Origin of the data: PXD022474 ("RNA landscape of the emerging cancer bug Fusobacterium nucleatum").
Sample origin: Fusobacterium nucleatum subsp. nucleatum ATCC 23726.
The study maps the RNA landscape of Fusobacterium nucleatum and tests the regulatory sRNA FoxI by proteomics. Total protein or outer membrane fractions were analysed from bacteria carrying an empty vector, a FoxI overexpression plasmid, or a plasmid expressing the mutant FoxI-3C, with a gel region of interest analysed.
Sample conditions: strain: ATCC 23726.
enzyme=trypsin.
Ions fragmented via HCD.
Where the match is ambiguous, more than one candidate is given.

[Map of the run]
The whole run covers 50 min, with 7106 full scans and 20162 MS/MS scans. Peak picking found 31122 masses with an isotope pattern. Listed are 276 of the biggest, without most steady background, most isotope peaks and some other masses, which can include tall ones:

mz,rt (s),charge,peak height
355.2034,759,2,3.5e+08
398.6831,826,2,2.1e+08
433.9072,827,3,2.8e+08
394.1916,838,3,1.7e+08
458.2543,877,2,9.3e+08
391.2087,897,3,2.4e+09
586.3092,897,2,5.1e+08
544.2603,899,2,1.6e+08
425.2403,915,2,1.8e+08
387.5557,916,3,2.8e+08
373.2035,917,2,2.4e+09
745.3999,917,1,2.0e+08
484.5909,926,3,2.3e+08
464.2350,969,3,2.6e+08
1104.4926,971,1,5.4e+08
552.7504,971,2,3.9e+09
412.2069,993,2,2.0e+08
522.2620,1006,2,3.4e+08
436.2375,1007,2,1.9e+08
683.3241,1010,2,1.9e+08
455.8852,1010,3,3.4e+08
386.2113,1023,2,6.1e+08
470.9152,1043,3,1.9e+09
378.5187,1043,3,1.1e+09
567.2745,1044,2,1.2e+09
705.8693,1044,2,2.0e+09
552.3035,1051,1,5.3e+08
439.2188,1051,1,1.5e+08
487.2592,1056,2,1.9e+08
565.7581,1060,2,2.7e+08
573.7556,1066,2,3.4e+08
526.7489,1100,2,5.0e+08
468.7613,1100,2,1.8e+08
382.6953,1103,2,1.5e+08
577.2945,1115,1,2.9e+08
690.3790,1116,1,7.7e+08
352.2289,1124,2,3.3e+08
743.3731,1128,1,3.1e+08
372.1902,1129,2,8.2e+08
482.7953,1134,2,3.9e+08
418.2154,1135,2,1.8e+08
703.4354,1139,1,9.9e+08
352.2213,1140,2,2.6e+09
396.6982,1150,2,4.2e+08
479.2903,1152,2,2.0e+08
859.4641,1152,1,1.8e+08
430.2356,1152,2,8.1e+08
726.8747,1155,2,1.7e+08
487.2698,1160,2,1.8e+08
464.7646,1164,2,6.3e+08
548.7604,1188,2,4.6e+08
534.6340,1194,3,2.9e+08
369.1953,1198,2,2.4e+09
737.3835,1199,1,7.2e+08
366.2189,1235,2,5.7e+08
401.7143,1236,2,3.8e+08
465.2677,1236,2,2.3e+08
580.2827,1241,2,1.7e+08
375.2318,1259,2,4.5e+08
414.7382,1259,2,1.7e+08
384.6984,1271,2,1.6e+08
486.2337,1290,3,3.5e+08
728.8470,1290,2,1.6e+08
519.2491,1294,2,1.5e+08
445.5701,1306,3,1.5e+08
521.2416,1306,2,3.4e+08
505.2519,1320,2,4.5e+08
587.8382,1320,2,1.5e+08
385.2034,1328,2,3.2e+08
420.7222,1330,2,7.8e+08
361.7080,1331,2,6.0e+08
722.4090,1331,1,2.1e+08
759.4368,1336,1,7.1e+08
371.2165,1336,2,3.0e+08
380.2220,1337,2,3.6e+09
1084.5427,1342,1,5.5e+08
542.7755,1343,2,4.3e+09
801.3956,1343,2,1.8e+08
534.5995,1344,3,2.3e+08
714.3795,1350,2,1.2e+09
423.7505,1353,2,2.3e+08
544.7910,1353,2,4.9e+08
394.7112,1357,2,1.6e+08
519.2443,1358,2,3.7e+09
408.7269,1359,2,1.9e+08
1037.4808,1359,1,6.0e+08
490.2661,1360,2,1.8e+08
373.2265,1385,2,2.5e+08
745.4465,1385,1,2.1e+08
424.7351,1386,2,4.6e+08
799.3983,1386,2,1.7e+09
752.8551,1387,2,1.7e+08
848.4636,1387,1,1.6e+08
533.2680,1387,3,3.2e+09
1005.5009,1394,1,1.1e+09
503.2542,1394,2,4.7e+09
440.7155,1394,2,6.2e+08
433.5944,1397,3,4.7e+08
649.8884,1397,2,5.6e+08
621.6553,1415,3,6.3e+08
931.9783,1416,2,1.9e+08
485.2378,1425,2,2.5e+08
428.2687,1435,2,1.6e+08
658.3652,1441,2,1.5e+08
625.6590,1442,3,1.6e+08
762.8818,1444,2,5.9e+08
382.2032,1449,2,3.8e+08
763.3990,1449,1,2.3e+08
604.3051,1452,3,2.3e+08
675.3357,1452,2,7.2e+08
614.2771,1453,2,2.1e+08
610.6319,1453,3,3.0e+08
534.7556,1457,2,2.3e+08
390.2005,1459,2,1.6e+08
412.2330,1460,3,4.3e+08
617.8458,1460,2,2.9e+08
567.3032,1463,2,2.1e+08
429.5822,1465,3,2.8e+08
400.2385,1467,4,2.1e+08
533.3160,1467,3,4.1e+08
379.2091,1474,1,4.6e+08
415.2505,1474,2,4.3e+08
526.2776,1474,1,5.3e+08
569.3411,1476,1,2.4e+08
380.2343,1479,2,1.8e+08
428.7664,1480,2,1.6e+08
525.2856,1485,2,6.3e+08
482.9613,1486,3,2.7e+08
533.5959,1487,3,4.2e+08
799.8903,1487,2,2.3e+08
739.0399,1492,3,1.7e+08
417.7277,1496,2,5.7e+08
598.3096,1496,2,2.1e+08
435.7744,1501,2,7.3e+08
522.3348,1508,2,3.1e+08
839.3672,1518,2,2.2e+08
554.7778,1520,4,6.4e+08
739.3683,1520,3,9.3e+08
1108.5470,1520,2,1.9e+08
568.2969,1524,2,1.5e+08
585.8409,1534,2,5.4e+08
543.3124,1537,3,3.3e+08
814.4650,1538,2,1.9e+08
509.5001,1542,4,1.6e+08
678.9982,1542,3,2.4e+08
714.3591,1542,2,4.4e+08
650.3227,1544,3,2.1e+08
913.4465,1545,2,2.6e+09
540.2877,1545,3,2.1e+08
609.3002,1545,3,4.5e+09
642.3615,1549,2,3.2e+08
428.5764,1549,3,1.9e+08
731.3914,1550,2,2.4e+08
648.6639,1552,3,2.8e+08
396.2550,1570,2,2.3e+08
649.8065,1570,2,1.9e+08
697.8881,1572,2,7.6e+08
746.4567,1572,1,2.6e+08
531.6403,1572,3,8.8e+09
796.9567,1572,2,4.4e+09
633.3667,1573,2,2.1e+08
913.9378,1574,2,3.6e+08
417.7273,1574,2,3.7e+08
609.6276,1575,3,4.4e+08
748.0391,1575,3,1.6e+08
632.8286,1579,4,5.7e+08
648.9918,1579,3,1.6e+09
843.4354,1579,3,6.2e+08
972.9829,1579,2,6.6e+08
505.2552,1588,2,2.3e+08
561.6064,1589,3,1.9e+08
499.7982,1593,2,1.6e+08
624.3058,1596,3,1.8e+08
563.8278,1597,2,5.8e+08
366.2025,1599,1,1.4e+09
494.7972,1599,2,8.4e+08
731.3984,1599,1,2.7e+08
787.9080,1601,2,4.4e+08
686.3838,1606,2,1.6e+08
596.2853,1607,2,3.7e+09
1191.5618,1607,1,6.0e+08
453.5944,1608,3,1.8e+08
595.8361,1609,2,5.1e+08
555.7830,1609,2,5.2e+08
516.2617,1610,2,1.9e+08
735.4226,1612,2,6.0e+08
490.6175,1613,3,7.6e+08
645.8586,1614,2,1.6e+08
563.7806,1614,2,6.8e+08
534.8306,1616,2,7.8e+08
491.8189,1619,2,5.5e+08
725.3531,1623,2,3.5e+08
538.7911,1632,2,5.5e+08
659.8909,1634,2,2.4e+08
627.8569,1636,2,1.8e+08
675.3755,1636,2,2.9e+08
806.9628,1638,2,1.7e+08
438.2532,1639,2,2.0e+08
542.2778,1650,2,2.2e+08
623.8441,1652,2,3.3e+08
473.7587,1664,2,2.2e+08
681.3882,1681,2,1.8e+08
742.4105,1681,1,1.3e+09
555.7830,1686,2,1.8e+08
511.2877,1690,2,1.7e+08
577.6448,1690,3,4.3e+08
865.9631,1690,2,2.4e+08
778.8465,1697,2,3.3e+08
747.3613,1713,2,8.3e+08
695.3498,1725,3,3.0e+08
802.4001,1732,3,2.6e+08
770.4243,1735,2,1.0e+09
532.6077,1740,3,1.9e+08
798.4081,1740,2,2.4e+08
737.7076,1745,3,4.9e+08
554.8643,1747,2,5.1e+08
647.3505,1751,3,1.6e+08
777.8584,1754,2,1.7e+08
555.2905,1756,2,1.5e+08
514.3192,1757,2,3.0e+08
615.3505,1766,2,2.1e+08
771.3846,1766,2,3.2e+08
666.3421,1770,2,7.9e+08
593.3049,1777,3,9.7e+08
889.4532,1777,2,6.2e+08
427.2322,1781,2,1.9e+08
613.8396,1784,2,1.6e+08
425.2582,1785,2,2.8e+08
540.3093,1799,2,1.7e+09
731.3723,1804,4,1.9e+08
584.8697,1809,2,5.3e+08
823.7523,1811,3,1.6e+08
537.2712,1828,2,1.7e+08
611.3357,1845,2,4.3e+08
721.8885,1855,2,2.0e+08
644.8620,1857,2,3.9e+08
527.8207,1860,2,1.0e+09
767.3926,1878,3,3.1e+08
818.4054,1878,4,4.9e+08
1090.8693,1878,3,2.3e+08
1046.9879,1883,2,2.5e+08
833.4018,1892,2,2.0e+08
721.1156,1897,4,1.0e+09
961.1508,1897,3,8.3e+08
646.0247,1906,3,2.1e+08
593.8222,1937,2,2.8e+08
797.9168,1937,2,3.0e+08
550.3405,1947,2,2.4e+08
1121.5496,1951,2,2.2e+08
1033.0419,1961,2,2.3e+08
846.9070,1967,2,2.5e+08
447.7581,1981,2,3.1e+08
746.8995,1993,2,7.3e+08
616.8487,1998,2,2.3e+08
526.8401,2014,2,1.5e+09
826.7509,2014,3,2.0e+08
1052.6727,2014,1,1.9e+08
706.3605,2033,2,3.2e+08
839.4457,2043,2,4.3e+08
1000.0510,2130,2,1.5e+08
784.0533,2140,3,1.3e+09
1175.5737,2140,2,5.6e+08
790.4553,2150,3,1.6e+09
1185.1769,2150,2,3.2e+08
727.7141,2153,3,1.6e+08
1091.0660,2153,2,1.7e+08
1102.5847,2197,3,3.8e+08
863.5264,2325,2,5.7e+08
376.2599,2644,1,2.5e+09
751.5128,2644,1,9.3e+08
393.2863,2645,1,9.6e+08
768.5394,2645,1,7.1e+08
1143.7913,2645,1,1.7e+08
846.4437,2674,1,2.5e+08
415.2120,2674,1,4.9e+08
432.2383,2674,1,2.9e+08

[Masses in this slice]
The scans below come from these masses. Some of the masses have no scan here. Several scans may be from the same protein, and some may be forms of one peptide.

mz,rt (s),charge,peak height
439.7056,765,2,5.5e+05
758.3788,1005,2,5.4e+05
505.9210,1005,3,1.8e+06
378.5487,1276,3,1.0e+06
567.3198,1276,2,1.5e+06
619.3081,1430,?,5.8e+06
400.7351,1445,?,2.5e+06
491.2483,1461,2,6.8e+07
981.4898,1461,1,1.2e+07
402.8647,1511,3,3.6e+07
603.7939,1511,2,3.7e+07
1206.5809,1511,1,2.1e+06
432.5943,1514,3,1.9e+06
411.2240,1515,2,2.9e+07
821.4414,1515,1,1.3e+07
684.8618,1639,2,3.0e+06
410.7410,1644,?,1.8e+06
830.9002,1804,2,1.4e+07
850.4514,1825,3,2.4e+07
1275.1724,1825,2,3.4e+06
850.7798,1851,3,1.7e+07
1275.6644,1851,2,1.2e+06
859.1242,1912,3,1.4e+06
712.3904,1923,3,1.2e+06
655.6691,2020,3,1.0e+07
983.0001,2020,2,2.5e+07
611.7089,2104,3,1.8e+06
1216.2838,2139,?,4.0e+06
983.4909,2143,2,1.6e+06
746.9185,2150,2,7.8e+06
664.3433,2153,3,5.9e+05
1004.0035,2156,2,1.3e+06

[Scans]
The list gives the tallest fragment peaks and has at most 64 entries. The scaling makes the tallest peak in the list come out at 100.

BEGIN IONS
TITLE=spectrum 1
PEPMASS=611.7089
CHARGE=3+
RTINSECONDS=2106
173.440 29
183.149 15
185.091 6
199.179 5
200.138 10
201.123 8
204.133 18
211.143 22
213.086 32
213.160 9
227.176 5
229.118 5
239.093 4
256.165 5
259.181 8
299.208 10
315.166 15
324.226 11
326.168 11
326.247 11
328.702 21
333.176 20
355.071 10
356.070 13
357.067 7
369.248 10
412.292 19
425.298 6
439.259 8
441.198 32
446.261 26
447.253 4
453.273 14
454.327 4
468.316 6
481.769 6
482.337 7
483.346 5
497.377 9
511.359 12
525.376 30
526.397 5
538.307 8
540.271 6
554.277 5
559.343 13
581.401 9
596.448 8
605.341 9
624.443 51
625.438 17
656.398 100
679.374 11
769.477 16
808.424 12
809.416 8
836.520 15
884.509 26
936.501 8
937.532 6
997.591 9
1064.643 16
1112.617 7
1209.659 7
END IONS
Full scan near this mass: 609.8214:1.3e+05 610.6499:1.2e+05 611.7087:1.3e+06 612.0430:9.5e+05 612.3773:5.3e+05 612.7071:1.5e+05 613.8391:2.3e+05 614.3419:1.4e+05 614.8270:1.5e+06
Assignment: AKVIIVPDIDLPLIEGK (secure, 99%)
Marked peaks: 204.133 y2 | 333.176 y3 | 446.261 y4 | 559.343 y5 | 656.398 y6 | 328.702 y6++ | 769.477 y7 | 884.509 y8 | 997.591 y9 | 1112.617 y10 | 1209.659 y11 | 605.341 y11++ | 200.138 b2 | 299.208 b3 | 412.292 b4 | 525.376 b5 | 624.443 b6 | 836.520 b8 | 1064.643 b10 | 315.166 y3-H2O | 497.377 a5 | 596.448 a6 | 183.149 internal LP-CO | 185.091 internal PD-CO | 199.179 internal II-CO | 201.123 internal DI-CO | 211.143 internal LP | 213.086 internal PD | 213.160 internal VI | 227.176 internal II | 229.118 internal DI | 324.226 internal LPL | 326.168 internal PDI | 441.198 internal PDID | 453.273 internal PLIE

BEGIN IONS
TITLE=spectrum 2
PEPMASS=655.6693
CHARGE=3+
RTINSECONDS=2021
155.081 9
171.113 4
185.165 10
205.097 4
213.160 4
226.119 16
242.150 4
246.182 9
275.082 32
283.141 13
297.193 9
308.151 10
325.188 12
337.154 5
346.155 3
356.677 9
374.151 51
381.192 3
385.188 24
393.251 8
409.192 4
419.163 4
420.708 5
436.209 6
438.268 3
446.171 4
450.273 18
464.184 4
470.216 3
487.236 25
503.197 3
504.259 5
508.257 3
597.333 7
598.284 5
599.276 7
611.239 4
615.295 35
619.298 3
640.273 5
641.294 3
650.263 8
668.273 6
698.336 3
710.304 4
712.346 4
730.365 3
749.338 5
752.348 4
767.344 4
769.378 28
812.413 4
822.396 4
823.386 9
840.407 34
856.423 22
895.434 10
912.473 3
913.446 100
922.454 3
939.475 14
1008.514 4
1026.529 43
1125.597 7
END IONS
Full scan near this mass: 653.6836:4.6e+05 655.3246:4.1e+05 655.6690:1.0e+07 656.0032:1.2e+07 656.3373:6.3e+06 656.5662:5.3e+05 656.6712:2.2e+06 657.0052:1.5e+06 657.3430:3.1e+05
Assignment: NC(+57.02)VIQPGAVIGSDGFGFVK (secure, 99%)
Marked peaks: 246.182 y2 | 393.251 y3 | 450.273 y4 | 856.423 y8 | 913.446 y9 | 1026.529 y10 | 1125.597 y11 | 275.082 b2 | 374.151 b3 | 487.236 b4 | 615.295 b5 | 712.346 b6 | 840.407 b8 | 939.475 b9 | 895.434 y9-H2O | 1008.514 y10-H2O | 752.348 b7-NH3 | 822.396 b8-H2O | 823.386 b8-NH3 | 922.454 b9-NH3 | 346.155 a3 | 812.413 a8 | 155.081 internal PG | 171.113 internal AV | 185.165 internal VI-CO | 205.097 internal GF | 213.160 internal VI | 226.119 internal QP | 242.150 internal IQ | 283.141 internal QPG | 325.188 internal PGAV | 409.192 internal GFGF

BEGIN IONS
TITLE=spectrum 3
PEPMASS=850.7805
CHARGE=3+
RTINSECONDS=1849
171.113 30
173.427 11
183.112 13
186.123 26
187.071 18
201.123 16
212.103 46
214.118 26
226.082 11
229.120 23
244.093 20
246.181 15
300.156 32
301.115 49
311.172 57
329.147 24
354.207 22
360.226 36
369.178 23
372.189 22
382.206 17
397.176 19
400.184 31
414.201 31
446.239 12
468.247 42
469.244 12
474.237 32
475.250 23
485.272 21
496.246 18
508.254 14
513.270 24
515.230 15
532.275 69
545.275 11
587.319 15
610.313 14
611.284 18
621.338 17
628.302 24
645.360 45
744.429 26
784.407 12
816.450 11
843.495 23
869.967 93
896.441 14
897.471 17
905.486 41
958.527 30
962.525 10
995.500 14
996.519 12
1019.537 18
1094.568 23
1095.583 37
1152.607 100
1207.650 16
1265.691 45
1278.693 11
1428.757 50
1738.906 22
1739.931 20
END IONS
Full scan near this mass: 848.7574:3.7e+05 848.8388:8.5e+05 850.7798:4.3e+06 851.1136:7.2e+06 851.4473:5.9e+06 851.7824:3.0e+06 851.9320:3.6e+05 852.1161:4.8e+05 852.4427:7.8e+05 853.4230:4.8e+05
Assignment: IGENVDIAPNVYIGHDVVIGN(+0.98)NVK (probable, 90%); IGENVDIAPNVYIGHDVVIGNN(+0.98)VK (outside chance, 5%)
Marked peaks, assuming the first: 246.181 y2 | 360.226 y3 | 475.250 y4 | 532.275 y5 | 645.360 y6 | 744.429 y7 | 843.495 y8 | 958.527 y9 | 1095.583 y10 | 1152.607 y11 | 1265.691 y12 | 1428.757 y13 | 1738.906 y16 | 869.967 y16++ | 905.486 y17++ | 1019.537 y19++ | 171.113 b2 | 300.156 b3 | 414.201 b4 | 513.270 b5 | 628.302 b6 | 397.176 b4-NH3 | 496.246 b5-NH3 | 485.272 a5 | 186.123 internal NV-CO | 187.071 internal GE | 201.123 internal DI-CO | 212.103 internal PN | 214.118 internal NV | 226.082 internal EN-H2O | 229.120 internal DI | 244.093 internal EN | 301.115 internal GEN | 311.172 internal PNV | 329.147 internal NVD | 400.184 internal GENV | 474.237 internal PNVY | 587.319 internal PNVYI

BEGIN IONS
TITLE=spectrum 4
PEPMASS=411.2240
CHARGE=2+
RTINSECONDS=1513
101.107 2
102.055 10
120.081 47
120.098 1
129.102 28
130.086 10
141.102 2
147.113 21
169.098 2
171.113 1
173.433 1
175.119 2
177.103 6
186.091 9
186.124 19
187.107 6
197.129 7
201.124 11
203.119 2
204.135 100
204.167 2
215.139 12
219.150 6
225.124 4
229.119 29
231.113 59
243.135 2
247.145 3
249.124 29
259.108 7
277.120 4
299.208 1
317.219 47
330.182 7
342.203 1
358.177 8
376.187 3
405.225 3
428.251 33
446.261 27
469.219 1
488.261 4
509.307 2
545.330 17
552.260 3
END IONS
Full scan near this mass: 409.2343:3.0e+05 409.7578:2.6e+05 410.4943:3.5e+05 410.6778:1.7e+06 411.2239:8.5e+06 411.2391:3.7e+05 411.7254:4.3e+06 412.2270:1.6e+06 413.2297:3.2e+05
Assignment: EFVEIGK (secure, 99%)
Marked peaks: 147.113 y1 | 204.135 y2 | 317.219 y3 | 446.261 y4 | 545.330 y5 | 277.120 b2 | 376.187 b3 | 129.102 y1-H2O | 130.086 y1-NH3 | 186.124 y2-H2O | 187.107 y2-NH3 | 299.208 y3-H2O | 428.251 y4-H2O | 259.108 b2-H2O | 358.177 b3-H2O | 102.055 a1 | 249.124 a2 | 171.113 internal IG | 201.124 internal VE-CO | 215.139 internal EI-CO | 219.150 internal FV-CO | 225.124 internal EI-H2O | 229.119 internal VE | 243.135 internal EI | 247.145 internal FV | 342.203 internal VEI | 101.107 imm(K) | 120.081 imm(F)

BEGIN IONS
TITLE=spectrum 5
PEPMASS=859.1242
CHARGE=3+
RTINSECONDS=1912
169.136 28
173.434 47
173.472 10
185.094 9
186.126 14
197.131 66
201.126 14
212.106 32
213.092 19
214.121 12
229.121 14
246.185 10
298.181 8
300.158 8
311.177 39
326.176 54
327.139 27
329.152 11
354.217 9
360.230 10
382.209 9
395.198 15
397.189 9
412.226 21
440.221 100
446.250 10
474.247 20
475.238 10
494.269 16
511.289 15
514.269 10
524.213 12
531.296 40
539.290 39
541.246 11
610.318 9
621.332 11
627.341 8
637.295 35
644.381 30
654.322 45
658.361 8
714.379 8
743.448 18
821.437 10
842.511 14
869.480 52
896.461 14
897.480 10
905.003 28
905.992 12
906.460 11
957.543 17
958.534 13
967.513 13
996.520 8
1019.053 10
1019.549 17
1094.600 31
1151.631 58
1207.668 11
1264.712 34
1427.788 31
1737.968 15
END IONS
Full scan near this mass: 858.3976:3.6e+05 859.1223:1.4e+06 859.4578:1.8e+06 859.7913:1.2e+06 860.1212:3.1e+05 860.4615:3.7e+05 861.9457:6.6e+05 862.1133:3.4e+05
Assignment: (+26.02)-IGENVDIAPNVYIGHDVVIGNNVK (probable, 90%)
Marked peaks: 246.185 y2 | 360.230 y3 | 531.296 y5 | 644.381 y6 | 743.448 y7 | 842.511 y8 | 957.543 y9 | 1094.600 y10 | 1151.631 y11 | 1264.712 y12 | 1427.788 y13 | 1737.968 y16 | 869.480 y16++ | 905.003 y17++ | 1019.053 y19++ | 197.131 b2 | 326.176 b3 | 440.221 b4 | 539.290 b5 | 654.322 b6 | 229.121 y4-NH3++ | 514.269 y5-NH3 | 637.295 b6-NH3 | 169.136 a2 | 298.181 a3 | 412.226 a4 | 186.126 internal NV-CO | 212.106 internal PN | 214.121 internal NV | 300.158 internal DIA | 311.177 internal PNV | 329.152 internal NVD | 1019.549 y19++ 13C

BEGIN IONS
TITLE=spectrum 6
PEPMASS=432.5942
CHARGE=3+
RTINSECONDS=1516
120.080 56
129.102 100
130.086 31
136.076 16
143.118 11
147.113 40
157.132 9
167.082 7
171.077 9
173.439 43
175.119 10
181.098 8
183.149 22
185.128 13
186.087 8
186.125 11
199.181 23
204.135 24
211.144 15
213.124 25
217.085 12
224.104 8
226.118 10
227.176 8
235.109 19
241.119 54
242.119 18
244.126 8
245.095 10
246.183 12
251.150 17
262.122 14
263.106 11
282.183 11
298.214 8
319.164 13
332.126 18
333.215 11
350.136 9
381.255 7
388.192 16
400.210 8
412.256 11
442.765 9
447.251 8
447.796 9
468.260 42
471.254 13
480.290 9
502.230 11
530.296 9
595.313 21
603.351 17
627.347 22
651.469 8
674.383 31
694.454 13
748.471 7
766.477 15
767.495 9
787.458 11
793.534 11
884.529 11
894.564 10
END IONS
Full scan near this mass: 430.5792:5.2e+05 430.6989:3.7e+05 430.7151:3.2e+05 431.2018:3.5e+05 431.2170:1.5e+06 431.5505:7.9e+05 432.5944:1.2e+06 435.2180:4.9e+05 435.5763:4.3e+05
Assignment: ILANPLAGDKVGK (secure, 99%)
Marked peaks: 147.113 y1 | 204.135 y2 | 603.351 y6 | 674.383 y7 | 884.529 y9 | 442.765 y9++ | 227.176 b2 | 298.214 b3 | 412.256 b4 | 129.102 y1-H2O | 130.086 y1-NH3 | 186.125 y2-H2O | 199.181 a2 | 282.183 internal PLA

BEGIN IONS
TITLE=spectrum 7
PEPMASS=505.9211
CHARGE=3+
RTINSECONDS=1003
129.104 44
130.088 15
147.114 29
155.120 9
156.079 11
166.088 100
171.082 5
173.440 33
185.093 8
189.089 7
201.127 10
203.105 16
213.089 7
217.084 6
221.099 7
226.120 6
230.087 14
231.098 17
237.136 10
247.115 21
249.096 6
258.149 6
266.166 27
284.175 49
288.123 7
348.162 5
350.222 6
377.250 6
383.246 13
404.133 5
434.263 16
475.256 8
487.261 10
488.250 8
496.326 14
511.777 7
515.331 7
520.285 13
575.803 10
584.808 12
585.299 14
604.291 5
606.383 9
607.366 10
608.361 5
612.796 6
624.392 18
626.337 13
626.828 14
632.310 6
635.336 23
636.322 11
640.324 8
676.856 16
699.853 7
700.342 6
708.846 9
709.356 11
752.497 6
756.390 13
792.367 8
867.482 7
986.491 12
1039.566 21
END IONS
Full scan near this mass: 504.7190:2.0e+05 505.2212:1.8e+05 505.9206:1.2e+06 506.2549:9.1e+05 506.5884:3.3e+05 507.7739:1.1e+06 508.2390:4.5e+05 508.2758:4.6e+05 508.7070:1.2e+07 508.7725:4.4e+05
Assignment: VM(+15.99)TEGDDKQLVHK (secure, 99%)
Marked peaks: 147.114 y1 | 284.175 y2 | 383.246 y3 | 496.326 y4 | 624.392 y5 | 752.497 y6 | 434.263 y7++ | 1039.566 y9 | 520.285 y9++ | 584.808 y10++ | 635.336 y11++ | 708.846 y12++ | 247.115 b2 | 348.162 b3 | 129.104 y1-H2O | 130.088 y1-NH3 | 266.166 y2-H2O | 607.366 y5-NH3 | 511.777 y9-NH3++ | 575.803 y10-H2O++ | 626.337 y11-H2O++ | 626.828 y11-NH3++ | 676.856 y12-CH4SO++ | 699.853 y12-H2O++ | 700.342 y12-NH3++ | 288.123 internal TEG | 350.222 internal LVH

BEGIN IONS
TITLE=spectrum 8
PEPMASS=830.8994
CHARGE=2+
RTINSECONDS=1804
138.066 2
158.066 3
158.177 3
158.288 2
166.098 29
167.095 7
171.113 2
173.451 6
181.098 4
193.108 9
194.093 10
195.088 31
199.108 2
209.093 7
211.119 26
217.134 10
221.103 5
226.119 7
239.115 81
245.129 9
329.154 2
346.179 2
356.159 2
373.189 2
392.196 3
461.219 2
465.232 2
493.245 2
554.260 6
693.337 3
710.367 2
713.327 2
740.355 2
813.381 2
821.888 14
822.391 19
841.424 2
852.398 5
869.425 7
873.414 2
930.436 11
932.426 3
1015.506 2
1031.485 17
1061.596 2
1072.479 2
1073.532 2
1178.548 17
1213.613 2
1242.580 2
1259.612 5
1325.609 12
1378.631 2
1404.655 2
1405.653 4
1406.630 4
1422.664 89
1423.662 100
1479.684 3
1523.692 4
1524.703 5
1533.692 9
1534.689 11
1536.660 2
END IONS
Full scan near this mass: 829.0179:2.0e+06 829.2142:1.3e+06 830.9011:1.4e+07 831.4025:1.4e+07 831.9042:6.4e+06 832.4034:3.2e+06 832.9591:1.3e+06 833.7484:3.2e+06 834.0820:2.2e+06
Assignment: unidentified

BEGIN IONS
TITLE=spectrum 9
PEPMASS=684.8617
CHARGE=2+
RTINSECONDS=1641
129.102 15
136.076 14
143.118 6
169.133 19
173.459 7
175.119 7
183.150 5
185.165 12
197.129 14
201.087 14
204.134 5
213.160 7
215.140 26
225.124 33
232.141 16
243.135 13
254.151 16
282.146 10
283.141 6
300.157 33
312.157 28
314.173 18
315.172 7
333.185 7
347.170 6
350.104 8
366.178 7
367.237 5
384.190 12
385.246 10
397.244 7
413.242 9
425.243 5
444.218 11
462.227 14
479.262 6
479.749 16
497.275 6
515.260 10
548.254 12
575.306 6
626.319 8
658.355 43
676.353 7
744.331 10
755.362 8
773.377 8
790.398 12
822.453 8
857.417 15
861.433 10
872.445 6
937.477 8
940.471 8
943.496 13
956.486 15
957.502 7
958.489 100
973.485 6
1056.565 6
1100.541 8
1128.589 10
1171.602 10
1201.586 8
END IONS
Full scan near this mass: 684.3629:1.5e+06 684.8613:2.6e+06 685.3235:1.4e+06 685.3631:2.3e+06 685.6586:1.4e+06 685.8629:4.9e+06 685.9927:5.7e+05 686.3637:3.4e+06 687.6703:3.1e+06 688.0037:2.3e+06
Assignment: AELVVINDAPN(+0.98)GR (secure, 99%)
Marked peaks: 175.119 y1 | 232.141 y2 | 347.170 y3 | 444.218 y4 | 515.260 y5 | 744.331 y7 | 857.417 y8 | 956.486 y9 | 201.087 b2 | 314.173 b3 | 413.242 b4 | 385.246 a4 | 676.353 precursor-NH3++

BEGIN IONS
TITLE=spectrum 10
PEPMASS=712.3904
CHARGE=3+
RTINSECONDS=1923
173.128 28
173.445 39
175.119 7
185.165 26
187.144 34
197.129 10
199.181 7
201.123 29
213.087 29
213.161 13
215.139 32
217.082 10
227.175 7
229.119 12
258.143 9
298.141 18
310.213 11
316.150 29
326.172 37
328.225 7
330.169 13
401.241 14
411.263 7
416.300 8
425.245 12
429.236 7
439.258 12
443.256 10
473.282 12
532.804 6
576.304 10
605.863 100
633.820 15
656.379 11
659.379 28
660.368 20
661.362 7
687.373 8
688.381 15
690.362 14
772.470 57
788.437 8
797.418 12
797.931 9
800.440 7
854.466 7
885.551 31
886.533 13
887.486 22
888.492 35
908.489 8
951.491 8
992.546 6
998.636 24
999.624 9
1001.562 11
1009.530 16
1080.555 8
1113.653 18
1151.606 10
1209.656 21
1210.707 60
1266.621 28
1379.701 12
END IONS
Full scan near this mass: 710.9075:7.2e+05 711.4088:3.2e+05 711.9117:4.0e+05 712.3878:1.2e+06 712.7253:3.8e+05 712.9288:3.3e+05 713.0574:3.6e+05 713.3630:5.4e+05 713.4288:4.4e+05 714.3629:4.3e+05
Assignment: VTDIITLLN(+0.98)AEYKGEVVEK (secure, 99%)
Marked peaks: 660.368 y6 | 788.437 y7 | 1080.555 y9 | 1151.606 y10 | 576.304 y10++ | 1266.621 y11 | 633.820 y11++ | 1379.701 y12 | 690.362 y12++ | 797.418 y14++ | 201.123 b2 | 316.150 b3 | 429.236 b4 | 258.143 y2-H2O | 1009.530 y18-H2O++ | 298.141 b3-H2O | 173.128 a2 | 401.241 a4 | 310.213 internal IIT-H2O | 328.225 internal IIT | 330.169 internal TDI

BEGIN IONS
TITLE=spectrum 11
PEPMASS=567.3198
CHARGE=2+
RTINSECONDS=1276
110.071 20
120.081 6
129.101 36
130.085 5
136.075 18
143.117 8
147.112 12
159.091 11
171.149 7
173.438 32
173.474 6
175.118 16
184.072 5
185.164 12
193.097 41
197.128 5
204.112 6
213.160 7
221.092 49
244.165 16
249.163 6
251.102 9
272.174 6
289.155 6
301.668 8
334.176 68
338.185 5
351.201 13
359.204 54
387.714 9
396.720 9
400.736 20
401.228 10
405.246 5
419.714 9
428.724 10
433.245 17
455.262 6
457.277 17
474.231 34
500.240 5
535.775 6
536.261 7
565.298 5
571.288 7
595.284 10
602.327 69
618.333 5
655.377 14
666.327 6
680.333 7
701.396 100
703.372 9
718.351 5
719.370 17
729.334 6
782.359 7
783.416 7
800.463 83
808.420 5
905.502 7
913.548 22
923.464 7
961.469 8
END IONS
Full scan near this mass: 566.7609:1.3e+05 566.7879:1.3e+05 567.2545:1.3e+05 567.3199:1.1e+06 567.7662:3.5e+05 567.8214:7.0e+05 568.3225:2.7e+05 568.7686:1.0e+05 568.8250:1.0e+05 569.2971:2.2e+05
Assignment: GYIVVKDSPR (secure, 99%)
Marked peaks: 175.118 y1 | 272.174 y2 | 359.204 y3 | 474.231 y4 | 602.327 y5 | 301.668 y5++ | 701.396 y6 | 351.201 y6++ | 800.463 y7 | 400.736 y7++ | 913.548 y8 | 457.277 y8++ | 221.092 b2 | 334.176 b3 | 433.245 b4 | 193.097 a2 | 185.164 internal IV-CO | 213.160 internal IV | 136.075 imm(Y)

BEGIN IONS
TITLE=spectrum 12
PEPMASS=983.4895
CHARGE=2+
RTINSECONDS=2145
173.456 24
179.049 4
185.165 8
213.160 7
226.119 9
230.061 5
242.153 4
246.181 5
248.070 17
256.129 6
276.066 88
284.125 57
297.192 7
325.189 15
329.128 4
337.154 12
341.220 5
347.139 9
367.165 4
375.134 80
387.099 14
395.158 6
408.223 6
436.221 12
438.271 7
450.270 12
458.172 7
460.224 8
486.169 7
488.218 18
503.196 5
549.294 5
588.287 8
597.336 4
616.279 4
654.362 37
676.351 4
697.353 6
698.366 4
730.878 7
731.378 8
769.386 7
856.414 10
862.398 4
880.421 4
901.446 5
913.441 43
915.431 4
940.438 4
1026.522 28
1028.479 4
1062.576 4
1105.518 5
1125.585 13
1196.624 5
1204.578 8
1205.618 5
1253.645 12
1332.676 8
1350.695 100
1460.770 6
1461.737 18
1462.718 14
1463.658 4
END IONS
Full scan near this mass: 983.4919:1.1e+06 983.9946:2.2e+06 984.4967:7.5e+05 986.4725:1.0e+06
Compared with scan 2, this peptide measures about 0.98 Da heavier. Recurring here: scan 2's y2, y4, y8, y9, y10 and y11. Shifted by that mass: scan 2's b2 to 276.066, b3 to 375.134, b4 to 488.218, b5 to 616.279, b9 to 940.438.
Assignment: N(+0.98)C(+57.02)VIQPGAVIGSDGFGFVK (secure, 99%)
Marked peaks: 246.181 y2 | 450.270 y4 | 597.336 y5 | 654.362 y6 | 769.386 y7 | 856.414 y8 | 913.441 y9 | 1026.522 y10 | 1125.585 y11 | 1196.624 y12 | 1253.645 y13 | 1350.695 y14 | 276.066 b2 | 375.134 b3 | 488.218 b4 | 616.279 b5 | 940.438 b9 | 1332.676 y14-H2O | 1460.770 y15-H2O | 1461.737 y15-NH3 | 730.878 y15-H2O++ | 731.378 y15-NH3++ | 248.070 a2 | 347.139 a3 | 460.224 a4 | 185.165 internal VI-CO | 213.160 internal VI | 226.119 internal QP | 325.189 internal PGAV | 341.220 internal VIQ | 438.271 internal VIQP

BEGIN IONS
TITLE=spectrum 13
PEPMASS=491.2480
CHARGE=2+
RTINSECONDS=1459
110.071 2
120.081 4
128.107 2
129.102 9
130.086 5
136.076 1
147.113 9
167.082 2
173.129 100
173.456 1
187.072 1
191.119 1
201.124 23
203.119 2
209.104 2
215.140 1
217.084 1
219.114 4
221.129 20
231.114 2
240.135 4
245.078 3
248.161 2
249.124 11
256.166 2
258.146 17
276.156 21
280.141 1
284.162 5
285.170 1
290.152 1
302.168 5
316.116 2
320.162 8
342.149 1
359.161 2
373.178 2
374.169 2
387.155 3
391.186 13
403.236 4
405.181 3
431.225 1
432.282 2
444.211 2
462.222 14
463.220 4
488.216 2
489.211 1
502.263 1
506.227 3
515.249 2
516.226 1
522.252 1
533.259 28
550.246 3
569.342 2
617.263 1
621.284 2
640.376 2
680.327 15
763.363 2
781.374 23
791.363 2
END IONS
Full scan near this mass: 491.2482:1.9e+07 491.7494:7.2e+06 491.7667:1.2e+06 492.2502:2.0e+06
Assignment: SLTFAADEK (secure, 99%)
Marked peaks: 147.113 y1 | 276.156 y2 | 391.186 y3 | 462.222 y4 | 533.259 y5 | 680.327 y6 | 781.374 y7 | 201.124 b2 | 302.168 b3 | 129.102 y1-H2O | 130.086 y1-NH3 | 258.146 y2-H2O | 373.178 y3-H2O | 444.211 y4-H2O | 515.249 y5-H2O | 516.226 y5-NH3 | 763.363 y7-H2O | 284.162 b3-H2O | 431.225 b4-H2O | 502.263 b5-H2O | 173.129 a2 | 187.072 internal AD | 191.119 internal FA-CO | 215.140 internal LT | 217.084 internal DE-CO | 219.114 internal FA | 221.129 internal TF-CO | 231.114 internal TF-H2O | 245.078 internal DE | 249.124 internal TF | 290.152 internal FAA | 316.116 internal ADE | 320.162 internal TFA | 387.155 internal AADE | 405.181 internal FAAD | 120.081 imm(F)

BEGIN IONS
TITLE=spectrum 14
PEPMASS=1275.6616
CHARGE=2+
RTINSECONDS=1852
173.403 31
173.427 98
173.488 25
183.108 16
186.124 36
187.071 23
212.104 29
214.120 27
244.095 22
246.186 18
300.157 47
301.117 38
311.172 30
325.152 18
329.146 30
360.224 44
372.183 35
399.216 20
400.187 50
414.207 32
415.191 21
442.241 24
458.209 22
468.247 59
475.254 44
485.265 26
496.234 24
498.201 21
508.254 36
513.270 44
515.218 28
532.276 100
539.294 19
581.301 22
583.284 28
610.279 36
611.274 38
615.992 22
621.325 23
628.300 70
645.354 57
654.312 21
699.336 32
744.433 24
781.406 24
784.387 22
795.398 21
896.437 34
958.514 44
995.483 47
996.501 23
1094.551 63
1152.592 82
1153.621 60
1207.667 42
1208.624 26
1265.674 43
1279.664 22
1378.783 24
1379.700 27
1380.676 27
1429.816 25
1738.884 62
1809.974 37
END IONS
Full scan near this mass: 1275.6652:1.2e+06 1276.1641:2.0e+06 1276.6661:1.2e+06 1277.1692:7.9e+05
Same neutral mass as scan 3, at another charge and at about the same time. Shared peaks include that scan's y4, y5, y6, y7, y9, y11, y12 and y16.
Assignment: IGENVDIAPNVYIGHDVVIGN(+0.98)NVK (probable, 95%)
Marked peaks: 246.186 y2 | 360.224 y3 | 475.254 y4 | 532.276 y5 | 645.354 y6 | 744.433 y7 | 958.514 y9 | 1152.592 y11 | 1265.674 y12 | 1738.884 y16 | 1809.974 y17 | 300.157 b3 | 414.207 b4 | 513.270 b5 | 628.300 b6 | 496.234 b5-NH3 | 610.279 b6-H2O | 611.274 b6-NH3 | 795.398 b8-NH3 | 301.117 internal GEN | 311.172 internal PNV | 329.146 internal NVD | 400.187 internal GENV

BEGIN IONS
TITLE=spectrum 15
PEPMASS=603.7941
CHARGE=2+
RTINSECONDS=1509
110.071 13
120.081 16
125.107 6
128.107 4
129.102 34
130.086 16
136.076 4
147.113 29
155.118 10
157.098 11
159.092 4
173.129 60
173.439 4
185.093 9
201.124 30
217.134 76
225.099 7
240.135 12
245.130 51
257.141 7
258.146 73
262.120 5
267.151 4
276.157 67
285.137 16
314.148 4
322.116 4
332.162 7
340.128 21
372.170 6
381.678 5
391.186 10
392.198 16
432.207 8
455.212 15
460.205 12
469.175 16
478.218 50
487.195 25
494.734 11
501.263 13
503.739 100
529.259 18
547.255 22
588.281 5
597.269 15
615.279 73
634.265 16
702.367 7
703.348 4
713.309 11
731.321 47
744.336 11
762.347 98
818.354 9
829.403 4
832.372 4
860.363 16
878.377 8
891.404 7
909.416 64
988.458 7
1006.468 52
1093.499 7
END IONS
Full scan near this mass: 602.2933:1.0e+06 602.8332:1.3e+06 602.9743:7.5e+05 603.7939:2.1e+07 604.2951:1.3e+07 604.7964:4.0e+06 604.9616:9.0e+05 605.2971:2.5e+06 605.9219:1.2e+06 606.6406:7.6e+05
Assignment: LSPFFHSDEK (secure, 99%)
Marked peaks: 147.113 y1 | 276.157 y2 | 391.186 y3 | 478.218 y4 | 615.279 y5 | 762.347 y6 | 381.678 y6++ | 909.416 y7 | 455.212 y7++ | 1006.468 y8 | 503.739 y8++ | 1093.499 y9 | 547.255 y9++ | 201.124 b2 | 129.102 y1-H2O | 130.086 y1-NH3 | 258.146 y2-H2O | 460.205 y4-H2O | 597.269 y5-H2O | 744.336 y6-H2O | 891.404 y7-H2O | 988.458 y8-H2O | 494.734 y8-H2O++ | 173.129 a2 | 157.098 internal SP-CO | 185.093 internal SP | 217.134 internal PF-CO | 225.099 internal HS | 245.130 internal PF | 257.141 internal FH-CO | 285.137 internal FH | 322.116 internal HSD-H2O | 332.162 internal SPF | 340.128 internal HSD | 372.170 internal FHS | 392.198 internal PFF | 432.207 internal FFH | 469.175 internal HSDE | 487.195 internal FHSD | 529.259 internal PFFH | 731.321 internal PFFHSD | 110.071 imm(H) | 120.081 imm(F)

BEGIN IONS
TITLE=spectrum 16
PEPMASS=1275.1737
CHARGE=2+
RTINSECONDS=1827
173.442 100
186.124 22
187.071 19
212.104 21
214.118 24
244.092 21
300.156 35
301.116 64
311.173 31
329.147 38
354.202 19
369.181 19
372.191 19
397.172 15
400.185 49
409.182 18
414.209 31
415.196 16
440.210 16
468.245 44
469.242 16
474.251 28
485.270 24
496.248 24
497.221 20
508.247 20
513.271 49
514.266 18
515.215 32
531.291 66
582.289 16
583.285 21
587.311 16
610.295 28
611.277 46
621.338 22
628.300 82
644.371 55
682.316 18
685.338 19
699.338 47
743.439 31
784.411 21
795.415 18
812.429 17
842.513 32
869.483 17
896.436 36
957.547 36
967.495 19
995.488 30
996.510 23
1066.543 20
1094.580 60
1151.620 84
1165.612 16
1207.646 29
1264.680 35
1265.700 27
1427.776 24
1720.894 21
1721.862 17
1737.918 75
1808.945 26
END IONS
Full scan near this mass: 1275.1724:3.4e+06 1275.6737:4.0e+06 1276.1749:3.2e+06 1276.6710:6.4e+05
Relative to scan 14, this peptide measures about 0.98 Da lighter. Recurring here: scan 14's b3, b5 and b6. Shifted by that mass: that scan's y5 to 531.291, y6 to 644.371, y9 to 957.547, y11 to 1151.620, y12 to 1264.680.
Assignment: IGENVDIAPNVYIGHDVVIGNNVK (secure, 99%)
Marked peaks: 531.291 y5 | 644.371 y6 | 743.439 y7 | 842.513 y8 | 957.547 y9 | 1094.580 y10 | 1151.620 y11 | 1264.680 y12 | 1427.776 y13 | 1737.918 y16 | 869.483 y16++ | 1808.945 y17 | 300.156 b3 | 513.271 b5 | 628.300 b6 | 812.429 b8 | 514.266 y5-NH3 | 1720.894 y16-NH3 | 397.172 b4-NH3 | 496.248 b5-NH3 | 610.295 b6-H2O | 611.277 b6-NH3 | 186.124 internal NV-CO | 187.071 internal GE | 212.104 internal PN | 214.118 internal NV | 244.092 internal EN | 301.116 internal GEN | 311.173 internal PNV | 329.147 internal NVD | 400.185 internal GENV | 409.182 internal GHDV

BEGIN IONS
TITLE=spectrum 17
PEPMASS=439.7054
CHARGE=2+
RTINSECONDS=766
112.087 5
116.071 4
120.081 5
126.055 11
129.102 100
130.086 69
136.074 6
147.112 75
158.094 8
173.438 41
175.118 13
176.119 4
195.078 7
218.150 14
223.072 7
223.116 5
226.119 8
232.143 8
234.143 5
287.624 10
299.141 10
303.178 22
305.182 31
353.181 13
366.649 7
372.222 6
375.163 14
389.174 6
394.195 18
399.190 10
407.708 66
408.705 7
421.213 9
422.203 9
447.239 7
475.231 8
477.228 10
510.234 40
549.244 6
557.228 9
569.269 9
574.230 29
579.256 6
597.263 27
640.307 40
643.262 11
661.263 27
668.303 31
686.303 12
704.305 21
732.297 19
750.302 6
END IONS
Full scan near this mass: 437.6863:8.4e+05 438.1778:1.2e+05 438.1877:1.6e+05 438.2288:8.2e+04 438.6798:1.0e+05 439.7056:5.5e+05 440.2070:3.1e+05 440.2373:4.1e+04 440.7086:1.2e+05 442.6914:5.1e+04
Assignment: (+26.02)-M(+15.99)REDSAK (probable, 85%)
Marked peaks: 147.112 y1 | 218.150 y2 | 305.182 y3 | 549.244 y5 | 353.181 y6++ | 574.230 b4 | 661.263 b5 | 732.297 b6 | 366.649 b6++ | 129.102 y1-H2O | 130.086 y1-NH3 | 510.234 b4-CH4SO | 597.263 b5-CH4SO | 668.303 b6-CH4SO | 704.305 a6 | 407.708 precursor-CH4SO++ | 112.087 imm(R-NH3)

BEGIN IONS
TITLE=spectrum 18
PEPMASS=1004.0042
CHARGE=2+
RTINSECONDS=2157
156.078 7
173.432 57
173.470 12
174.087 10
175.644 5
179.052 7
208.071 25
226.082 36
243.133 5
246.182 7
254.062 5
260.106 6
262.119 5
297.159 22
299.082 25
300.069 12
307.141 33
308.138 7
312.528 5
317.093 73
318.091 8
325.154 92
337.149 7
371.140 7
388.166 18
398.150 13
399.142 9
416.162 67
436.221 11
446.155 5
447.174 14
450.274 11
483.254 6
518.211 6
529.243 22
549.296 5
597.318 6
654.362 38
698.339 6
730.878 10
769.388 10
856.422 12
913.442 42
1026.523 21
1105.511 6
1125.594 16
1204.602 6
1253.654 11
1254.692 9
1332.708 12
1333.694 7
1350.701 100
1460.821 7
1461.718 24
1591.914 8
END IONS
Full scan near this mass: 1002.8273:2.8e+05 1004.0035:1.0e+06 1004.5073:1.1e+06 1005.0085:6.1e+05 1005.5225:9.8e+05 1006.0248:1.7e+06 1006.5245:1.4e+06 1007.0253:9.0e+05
Against scan 2, this peptide measures about 42.01 Da heavier. The peaks in common include scan 2's y2, y4, y8, y9, y10 and y11. Moved by the same mass: that scan's b2 to 317.093, b3 to 416.162, b4 to 529.243.
Assignment: (+42.01)-NC(+57.02)VIQPGAVIGSDGFGFVK (probable, 85%)
Marked peaks: 246.182 y2 | 450.274 y4 | 654.362 y6 | 769.388 y7 | 856.422 y8 | 913.442 y9 | 1026.523 y10 | 1125.594 y11 | 1253.654 y13 | 1350.701 y14 | 317.093 b2 | 416.162 b3 | 529.243 b4 | 1332.708 y14-H2O | 1333.694 y14-NH3 | 1461.718 y15-NH3 | 730.878 y15-H2O++ | 299.082 b2-H2O | 300.069 b2-NH3 | 398.150 b3-H2O | 388.166 a3 | 260.106 internal C(+57.02)V | 262.119 internal GFG

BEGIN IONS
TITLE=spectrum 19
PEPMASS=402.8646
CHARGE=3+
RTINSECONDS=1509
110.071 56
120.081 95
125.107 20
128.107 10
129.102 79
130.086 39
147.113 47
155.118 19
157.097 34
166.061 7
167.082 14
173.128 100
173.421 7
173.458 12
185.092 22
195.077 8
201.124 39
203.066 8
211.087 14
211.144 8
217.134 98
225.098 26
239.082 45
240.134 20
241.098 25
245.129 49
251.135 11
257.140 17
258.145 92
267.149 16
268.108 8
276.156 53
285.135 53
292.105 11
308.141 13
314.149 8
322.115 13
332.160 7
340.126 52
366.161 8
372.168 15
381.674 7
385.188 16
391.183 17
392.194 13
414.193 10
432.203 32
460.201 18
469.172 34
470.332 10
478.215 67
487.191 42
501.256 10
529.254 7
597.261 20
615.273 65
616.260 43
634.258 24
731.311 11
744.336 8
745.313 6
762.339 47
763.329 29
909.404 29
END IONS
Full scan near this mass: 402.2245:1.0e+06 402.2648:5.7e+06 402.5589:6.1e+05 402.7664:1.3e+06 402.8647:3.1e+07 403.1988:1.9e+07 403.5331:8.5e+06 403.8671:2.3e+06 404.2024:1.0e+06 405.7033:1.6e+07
Same neutral mass as scan 15, in a different charge state and at about the same time. Shared peaks include scan 15's y1, y2, y3, y4, y5, y6, y6++ and y7.
Assignment: LSPFFHSDEK (secure, 99%)
Marked peaks: 147.113 y1 | 276.156 y2 | 391.183 y3 | 478.215 y4 | 615.273 y5 | 308.141 y5++ | 762.339 y6 | 381.674 y6++ | 909.404 y7 | 201.124 b2 | 129.102 y1-H2O | 130.086 y1-NH3 | 258.145 y2-H2O | 460.201 y4-H2O | 597.261 y5-H2O | 744.336 y6-H2O | 745.313 y6-NH3 | 173.128 a2 | 157.097 internal SP-CO | 167.082 internal SP-H2O | 185.092 internal SP | 203.066 internal SD | 217.134 internal PF-CO | 225.098 internal HS | 245.129 internal PF | 257.140 internal FH-CO | 285.135 internal FH | 314.149 internal SPF-H2O | 322.115 internal HSD-H2O | 332.160 internal SPF | 340.126 internal HSD | 372.168 internal FHS | 392.194 internal PFF | 432.203 internal FFH | 469.172 internal HSDE | 487.191 internal FHSD | 529.254 internal PFFH | 731.311 internal PFFHSD | 110.071 imm(H) | 120.081 imm(F)

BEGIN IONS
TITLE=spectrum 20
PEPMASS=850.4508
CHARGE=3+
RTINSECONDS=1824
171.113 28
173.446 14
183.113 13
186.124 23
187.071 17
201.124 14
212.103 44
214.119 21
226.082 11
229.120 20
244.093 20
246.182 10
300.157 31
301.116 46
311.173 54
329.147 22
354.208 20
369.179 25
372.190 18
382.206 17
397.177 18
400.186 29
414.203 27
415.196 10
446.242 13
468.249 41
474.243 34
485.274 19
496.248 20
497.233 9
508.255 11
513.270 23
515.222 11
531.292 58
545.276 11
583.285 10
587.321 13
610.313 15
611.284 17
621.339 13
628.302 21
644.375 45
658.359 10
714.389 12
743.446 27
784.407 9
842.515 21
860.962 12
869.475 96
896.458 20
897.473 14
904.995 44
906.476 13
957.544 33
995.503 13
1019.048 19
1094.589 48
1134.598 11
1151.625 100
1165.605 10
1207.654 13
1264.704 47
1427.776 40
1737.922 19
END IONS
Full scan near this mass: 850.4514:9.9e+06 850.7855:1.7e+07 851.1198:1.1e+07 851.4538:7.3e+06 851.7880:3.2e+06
The same neutral mass as scan 16, at another charge and at about the same time. Recurring here: scan 16's y8, y9, y10, y11, y12, y13, y16 and y16++.
Assignment: IGENVDIAPNVYIGHDVVIGNNVK (secure, 99%)
Marked peaks: 246.182 y2 | 531.292 y5 | 644.375 y6 | 743.446 y7 | 842.515 y8 | 957.544 y9 | 1094.589 y10 | 1151.625 y11 | 1264.704 y12 | 1427.776 y13 | 714.389 y13++ | 1737.922 y16 | 869.475 y16++ | 904.995 y17++ | 1019.048 y19++ | 171.113 b2 | 300.157 b3 | 414.203 b4 | 513.270 b5 | 628.302 b6 | 1134.598 y11-NH3 | 860.962 y16-NH3++ | 397.177 b4-NH3 | 496.248 b5-NH3 | 485.274 a5 | 186.124 internal NV-CO | 187.071 internal GE | 201.124 internal DI-CO | 212.103 internal PN | 214.119 internal NV | 226.082 internal EN-H2O | 229.120 internal DI | 244.093 internal EN | 301.116 internal GEN | 311.173 internal PNV | 329.147 internal NVD | 400.186 internal GENV | 587.321 internal PNVYI

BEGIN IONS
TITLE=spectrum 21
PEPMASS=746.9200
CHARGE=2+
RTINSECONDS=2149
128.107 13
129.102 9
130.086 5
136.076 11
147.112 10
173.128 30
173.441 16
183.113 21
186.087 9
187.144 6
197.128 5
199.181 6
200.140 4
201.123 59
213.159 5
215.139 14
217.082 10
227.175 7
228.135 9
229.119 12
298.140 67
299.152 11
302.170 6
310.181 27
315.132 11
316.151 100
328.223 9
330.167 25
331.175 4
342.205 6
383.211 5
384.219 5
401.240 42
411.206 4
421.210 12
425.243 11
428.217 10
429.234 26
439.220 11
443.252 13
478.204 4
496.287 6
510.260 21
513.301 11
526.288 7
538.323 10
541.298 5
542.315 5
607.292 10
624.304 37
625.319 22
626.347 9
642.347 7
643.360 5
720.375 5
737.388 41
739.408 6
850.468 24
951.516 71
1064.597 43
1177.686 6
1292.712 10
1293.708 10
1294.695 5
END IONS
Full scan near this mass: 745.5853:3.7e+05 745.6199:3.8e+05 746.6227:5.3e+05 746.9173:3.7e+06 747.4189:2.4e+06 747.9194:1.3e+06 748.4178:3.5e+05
Against scan 10, this peptide measures about 642.32 Da lighter. Recurring here: that scan's b2, b3 and b4. Moved by the same mass: that scan's y11 to 624.304 (y5 here), y12 to 737.388 (y6 here).
Assignment: VTDIITLLNAEYK (secure, 99%)
Marked peaks: 147.112 y1 | 310.181 y2 | 439.220 y3 | 510.260 y4 | 624.304 y5 | 737.388 y6 | 850.468 y7 | 951.516 y8 | 1064.597 y9 | 1177.686 y10 | 1292.712 y11 | 201.123 b2 | 316.151 b3 | 429.234 b4 | 542.315 b5 | 643.360 b6 | 129.102 y1-H2O | 130.086 y1-NH3 | 421.210 y3-H2O | 183.113 b2-H2O | 298.140 b3-H2O | 173.128 a2 | 401.240 a4 | 186.087 internal NA | 187.144 internal IT-CO | 197.128 internal IT-H2O | 199.181 internal II-CO | 200.140 internal LN-CO | 215.139 internal IT | 217.082 internal TD | 227.175 internal II | 228.135 internal LN | 229.119 internal DI | 315.132 internal NAE | 328.223 internal IIT | 330.167 internal TDI | 342.205 internal DII | 428.217 internal LNAE | 443.252 internal TDII | 136.076 imm(Y) | 1293.708 y11 13C

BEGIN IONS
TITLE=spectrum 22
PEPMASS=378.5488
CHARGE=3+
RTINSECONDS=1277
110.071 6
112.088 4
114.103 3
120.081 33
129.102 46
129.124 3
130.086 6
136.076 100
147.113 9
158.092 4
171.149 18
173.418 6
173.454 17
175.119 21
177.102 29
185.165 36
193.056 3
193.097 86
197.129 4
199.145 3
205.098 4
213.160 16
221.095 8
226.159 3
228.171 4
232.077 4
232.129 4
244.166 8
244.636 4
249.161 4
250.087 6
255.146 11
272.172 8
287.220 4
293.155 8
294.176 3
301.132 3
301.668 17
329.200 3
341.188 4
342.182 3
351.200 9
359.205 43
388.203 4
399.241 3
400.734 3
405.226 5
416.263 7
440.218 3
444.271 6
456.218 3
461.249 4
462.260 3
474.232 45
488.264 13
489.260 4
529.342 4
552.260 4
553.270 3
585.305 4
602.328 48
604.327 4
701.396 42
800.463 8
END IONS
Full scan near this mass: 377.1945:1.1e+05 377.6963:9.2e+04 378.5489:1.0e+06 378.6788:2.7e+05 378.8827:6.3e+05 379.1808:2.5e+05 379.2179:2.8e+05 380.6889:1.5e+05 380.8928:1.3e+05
The same neutral mass as scan 11, at another charge and at about the same time. Recurring here: scan 11's y3, y4, y5, y5++, y6, y6++, y7 and y7++.
Assignment: GYIVVKDSPR (secure, 99%)
Marked peaks: 175.119 y1 | 272.172 y2 | 359.205 y3 | 474.232 y4 | 602.328 y5 | 301.668 y5++ | 701.396 y6 | 351.200 y6++ | 800.463 y7 | 400.734 y7++ | 221.095 b2 | 158.092 y1-NH3 | 255.146 y2-NH3 | 342.182 y3-NH3 | 456.218 y4-H2O | 585.305 y5-NH3 | 293.155 y5-NH3++ | 193.097 a2 | 171.149 internal VV-CO | 185.165 internal IV-CO | 199.145 internal VV | 213.160 internal IV | 228.171 internal VK | 112.088 imm(R-NH3) | 136.076 imm(Y)

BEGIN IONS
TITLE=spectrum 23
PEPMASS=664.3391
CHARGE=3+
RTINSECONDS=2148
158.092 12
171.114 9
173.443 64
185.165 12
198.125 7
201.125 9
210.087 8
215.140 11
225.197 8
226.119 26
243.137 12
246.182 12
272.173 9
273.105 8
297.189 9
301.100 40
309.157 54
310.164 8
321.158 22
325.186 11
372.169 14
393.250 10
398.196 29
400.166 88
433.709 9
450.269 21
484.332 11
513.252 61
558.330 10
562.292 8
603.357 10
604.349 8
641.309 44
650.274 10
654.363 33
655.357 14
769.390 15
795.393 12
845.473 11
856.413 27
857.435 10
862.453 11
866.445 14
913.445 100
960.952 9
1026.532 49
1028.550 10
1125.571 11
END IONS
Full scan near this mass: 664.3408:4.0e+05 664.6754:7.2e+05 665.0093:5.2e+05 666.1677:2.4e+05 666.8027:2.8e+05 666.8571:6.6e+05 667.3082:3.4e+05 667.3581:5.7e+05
Against scan 2, this peptide measures about 26.01 Da heavier. Recurring here: scan 2's y2, y3, y4, y8, y9 and y10. Shifted by that mass: that scan's b2 to 301.100, b3 to 400.166, b4 to 513.252, b5 to 641.309.
Assignment: (+26.02)-NC(+57.02)VIQPGAVIGSDGFGFVK (probable, 90%)
Marked peaks: 246.182 y2 | 393.250 y3 | 450.269 y4 | 654.363 y6 | 769.390 y7 | 856.413 y8 | 913.445 y9 | 1026.532 y10 | 301.100 b2 | 400.166 b3 | 513.252 b4 | 641.309 b5 | 795.393 b7 | 273.105 a2 | 372.169 a3 | 171.114 internal AV | 198.125 internal QP-CO | 226.119 internal QP | 325.186 internal PGAV

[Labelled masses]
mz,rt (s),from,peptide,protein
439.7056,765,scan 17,(+26.02)-M(+15.99)REDSAK,lpxD
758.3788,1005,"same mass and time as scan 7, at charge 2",VM(+15.99)TEGDDKQLVHK,glmM
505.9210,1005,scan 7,VM(+15.99)TEGDDKQLVHK,glmM
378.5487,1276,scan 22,GYIVVKDSPR,lpxD
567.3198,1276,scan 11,GYIVVKDSPR,lpxD
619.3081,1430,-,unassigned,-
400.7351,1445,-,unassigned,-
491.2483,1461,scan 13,SLTFAADEK,lpxD
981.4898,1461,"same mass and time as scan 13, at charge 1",SLTFAADEK,lpxD
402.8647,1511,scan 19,LSPFFHSDEK,lpxD
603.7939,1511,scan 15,LSPFFHSDEK,lpxD
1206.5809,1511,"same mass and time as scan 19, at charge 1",LSPFFHSDEK,lpxD
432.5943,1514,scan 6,ILANPLAGDKVGK,glmM
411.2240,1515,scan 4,EFVEIGK,lpxD
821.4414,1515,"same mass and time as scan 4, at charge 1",EFVEIGK,lpxD
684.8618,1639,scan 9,AELVVINDAPN(+0.98)GR,glmM
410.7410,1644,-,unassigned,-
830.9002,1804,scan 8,unassigned,-
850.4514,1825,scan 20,IGENVDIAPNVYIGHDVVIGNNVK,lpxD
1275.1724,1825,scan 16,IGENVDIAPNVYIGHDVVIGNNVK,lpxD
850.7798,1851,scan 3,IGENVDIAPNVYIGHDVVIGN(+0.98)NVK (site uncertain),lpxD
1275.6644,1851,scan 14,IGENVDIAPNVYIGHDVVIGN(+0.98)NVK,lpxD
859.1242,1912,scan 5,(+26.02)-IGENVDIAPNVYIGHDVVIGNNVK,lpxD
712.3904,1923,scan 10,VTDIITLLN(+0.98)AEYKGEVVEK,lpxD
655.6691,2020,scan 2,NC(+57.02)VIQPGAVIGSDGFGFVK,lpxD
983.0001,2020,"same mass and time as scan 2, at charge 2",NC(+57.02)VIQPGAVIGSDGFGFVK,lpxD
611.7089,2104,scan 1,AKVIIVPDIDLPLIEGK,lpxD
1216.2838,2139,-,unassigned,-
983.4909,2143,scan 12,N(+0.98)C(+57.02)VIQPGAVIGSDGFGFVK,lpxD
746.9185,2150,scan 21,VTDIITLLNAEYK,lpxD
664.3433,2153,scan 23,(+26.02)-NC(+57.02)VIQPGAVIGSDGFGFVK,lpxD
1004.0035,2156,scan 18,(+42.01)-NC(+57.02)VIQPGAVIGSDGFGFVK,lpxD

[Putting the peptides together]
- Scans 1, 2, 3, 4, 5, 10, 11, 12, 13, 14, 15, 16, 17, 18, 19, 20, 21, 22 and 23: 10 peptides of UDP-3-O-acylglucosamine N-acyltransferase (lpxD, Q8R6D9). These scans cover residues 5-23, 27-45, 55-81, 101-131 and 158-183 of its 332 residues.
- Scans 6, 7 and 9: 3 peptides of Phosphoglucosamine mutase (glmM, Q8R6A7). These scans cover residues 140-152, 202-214 and 426-438 of its 452 residues.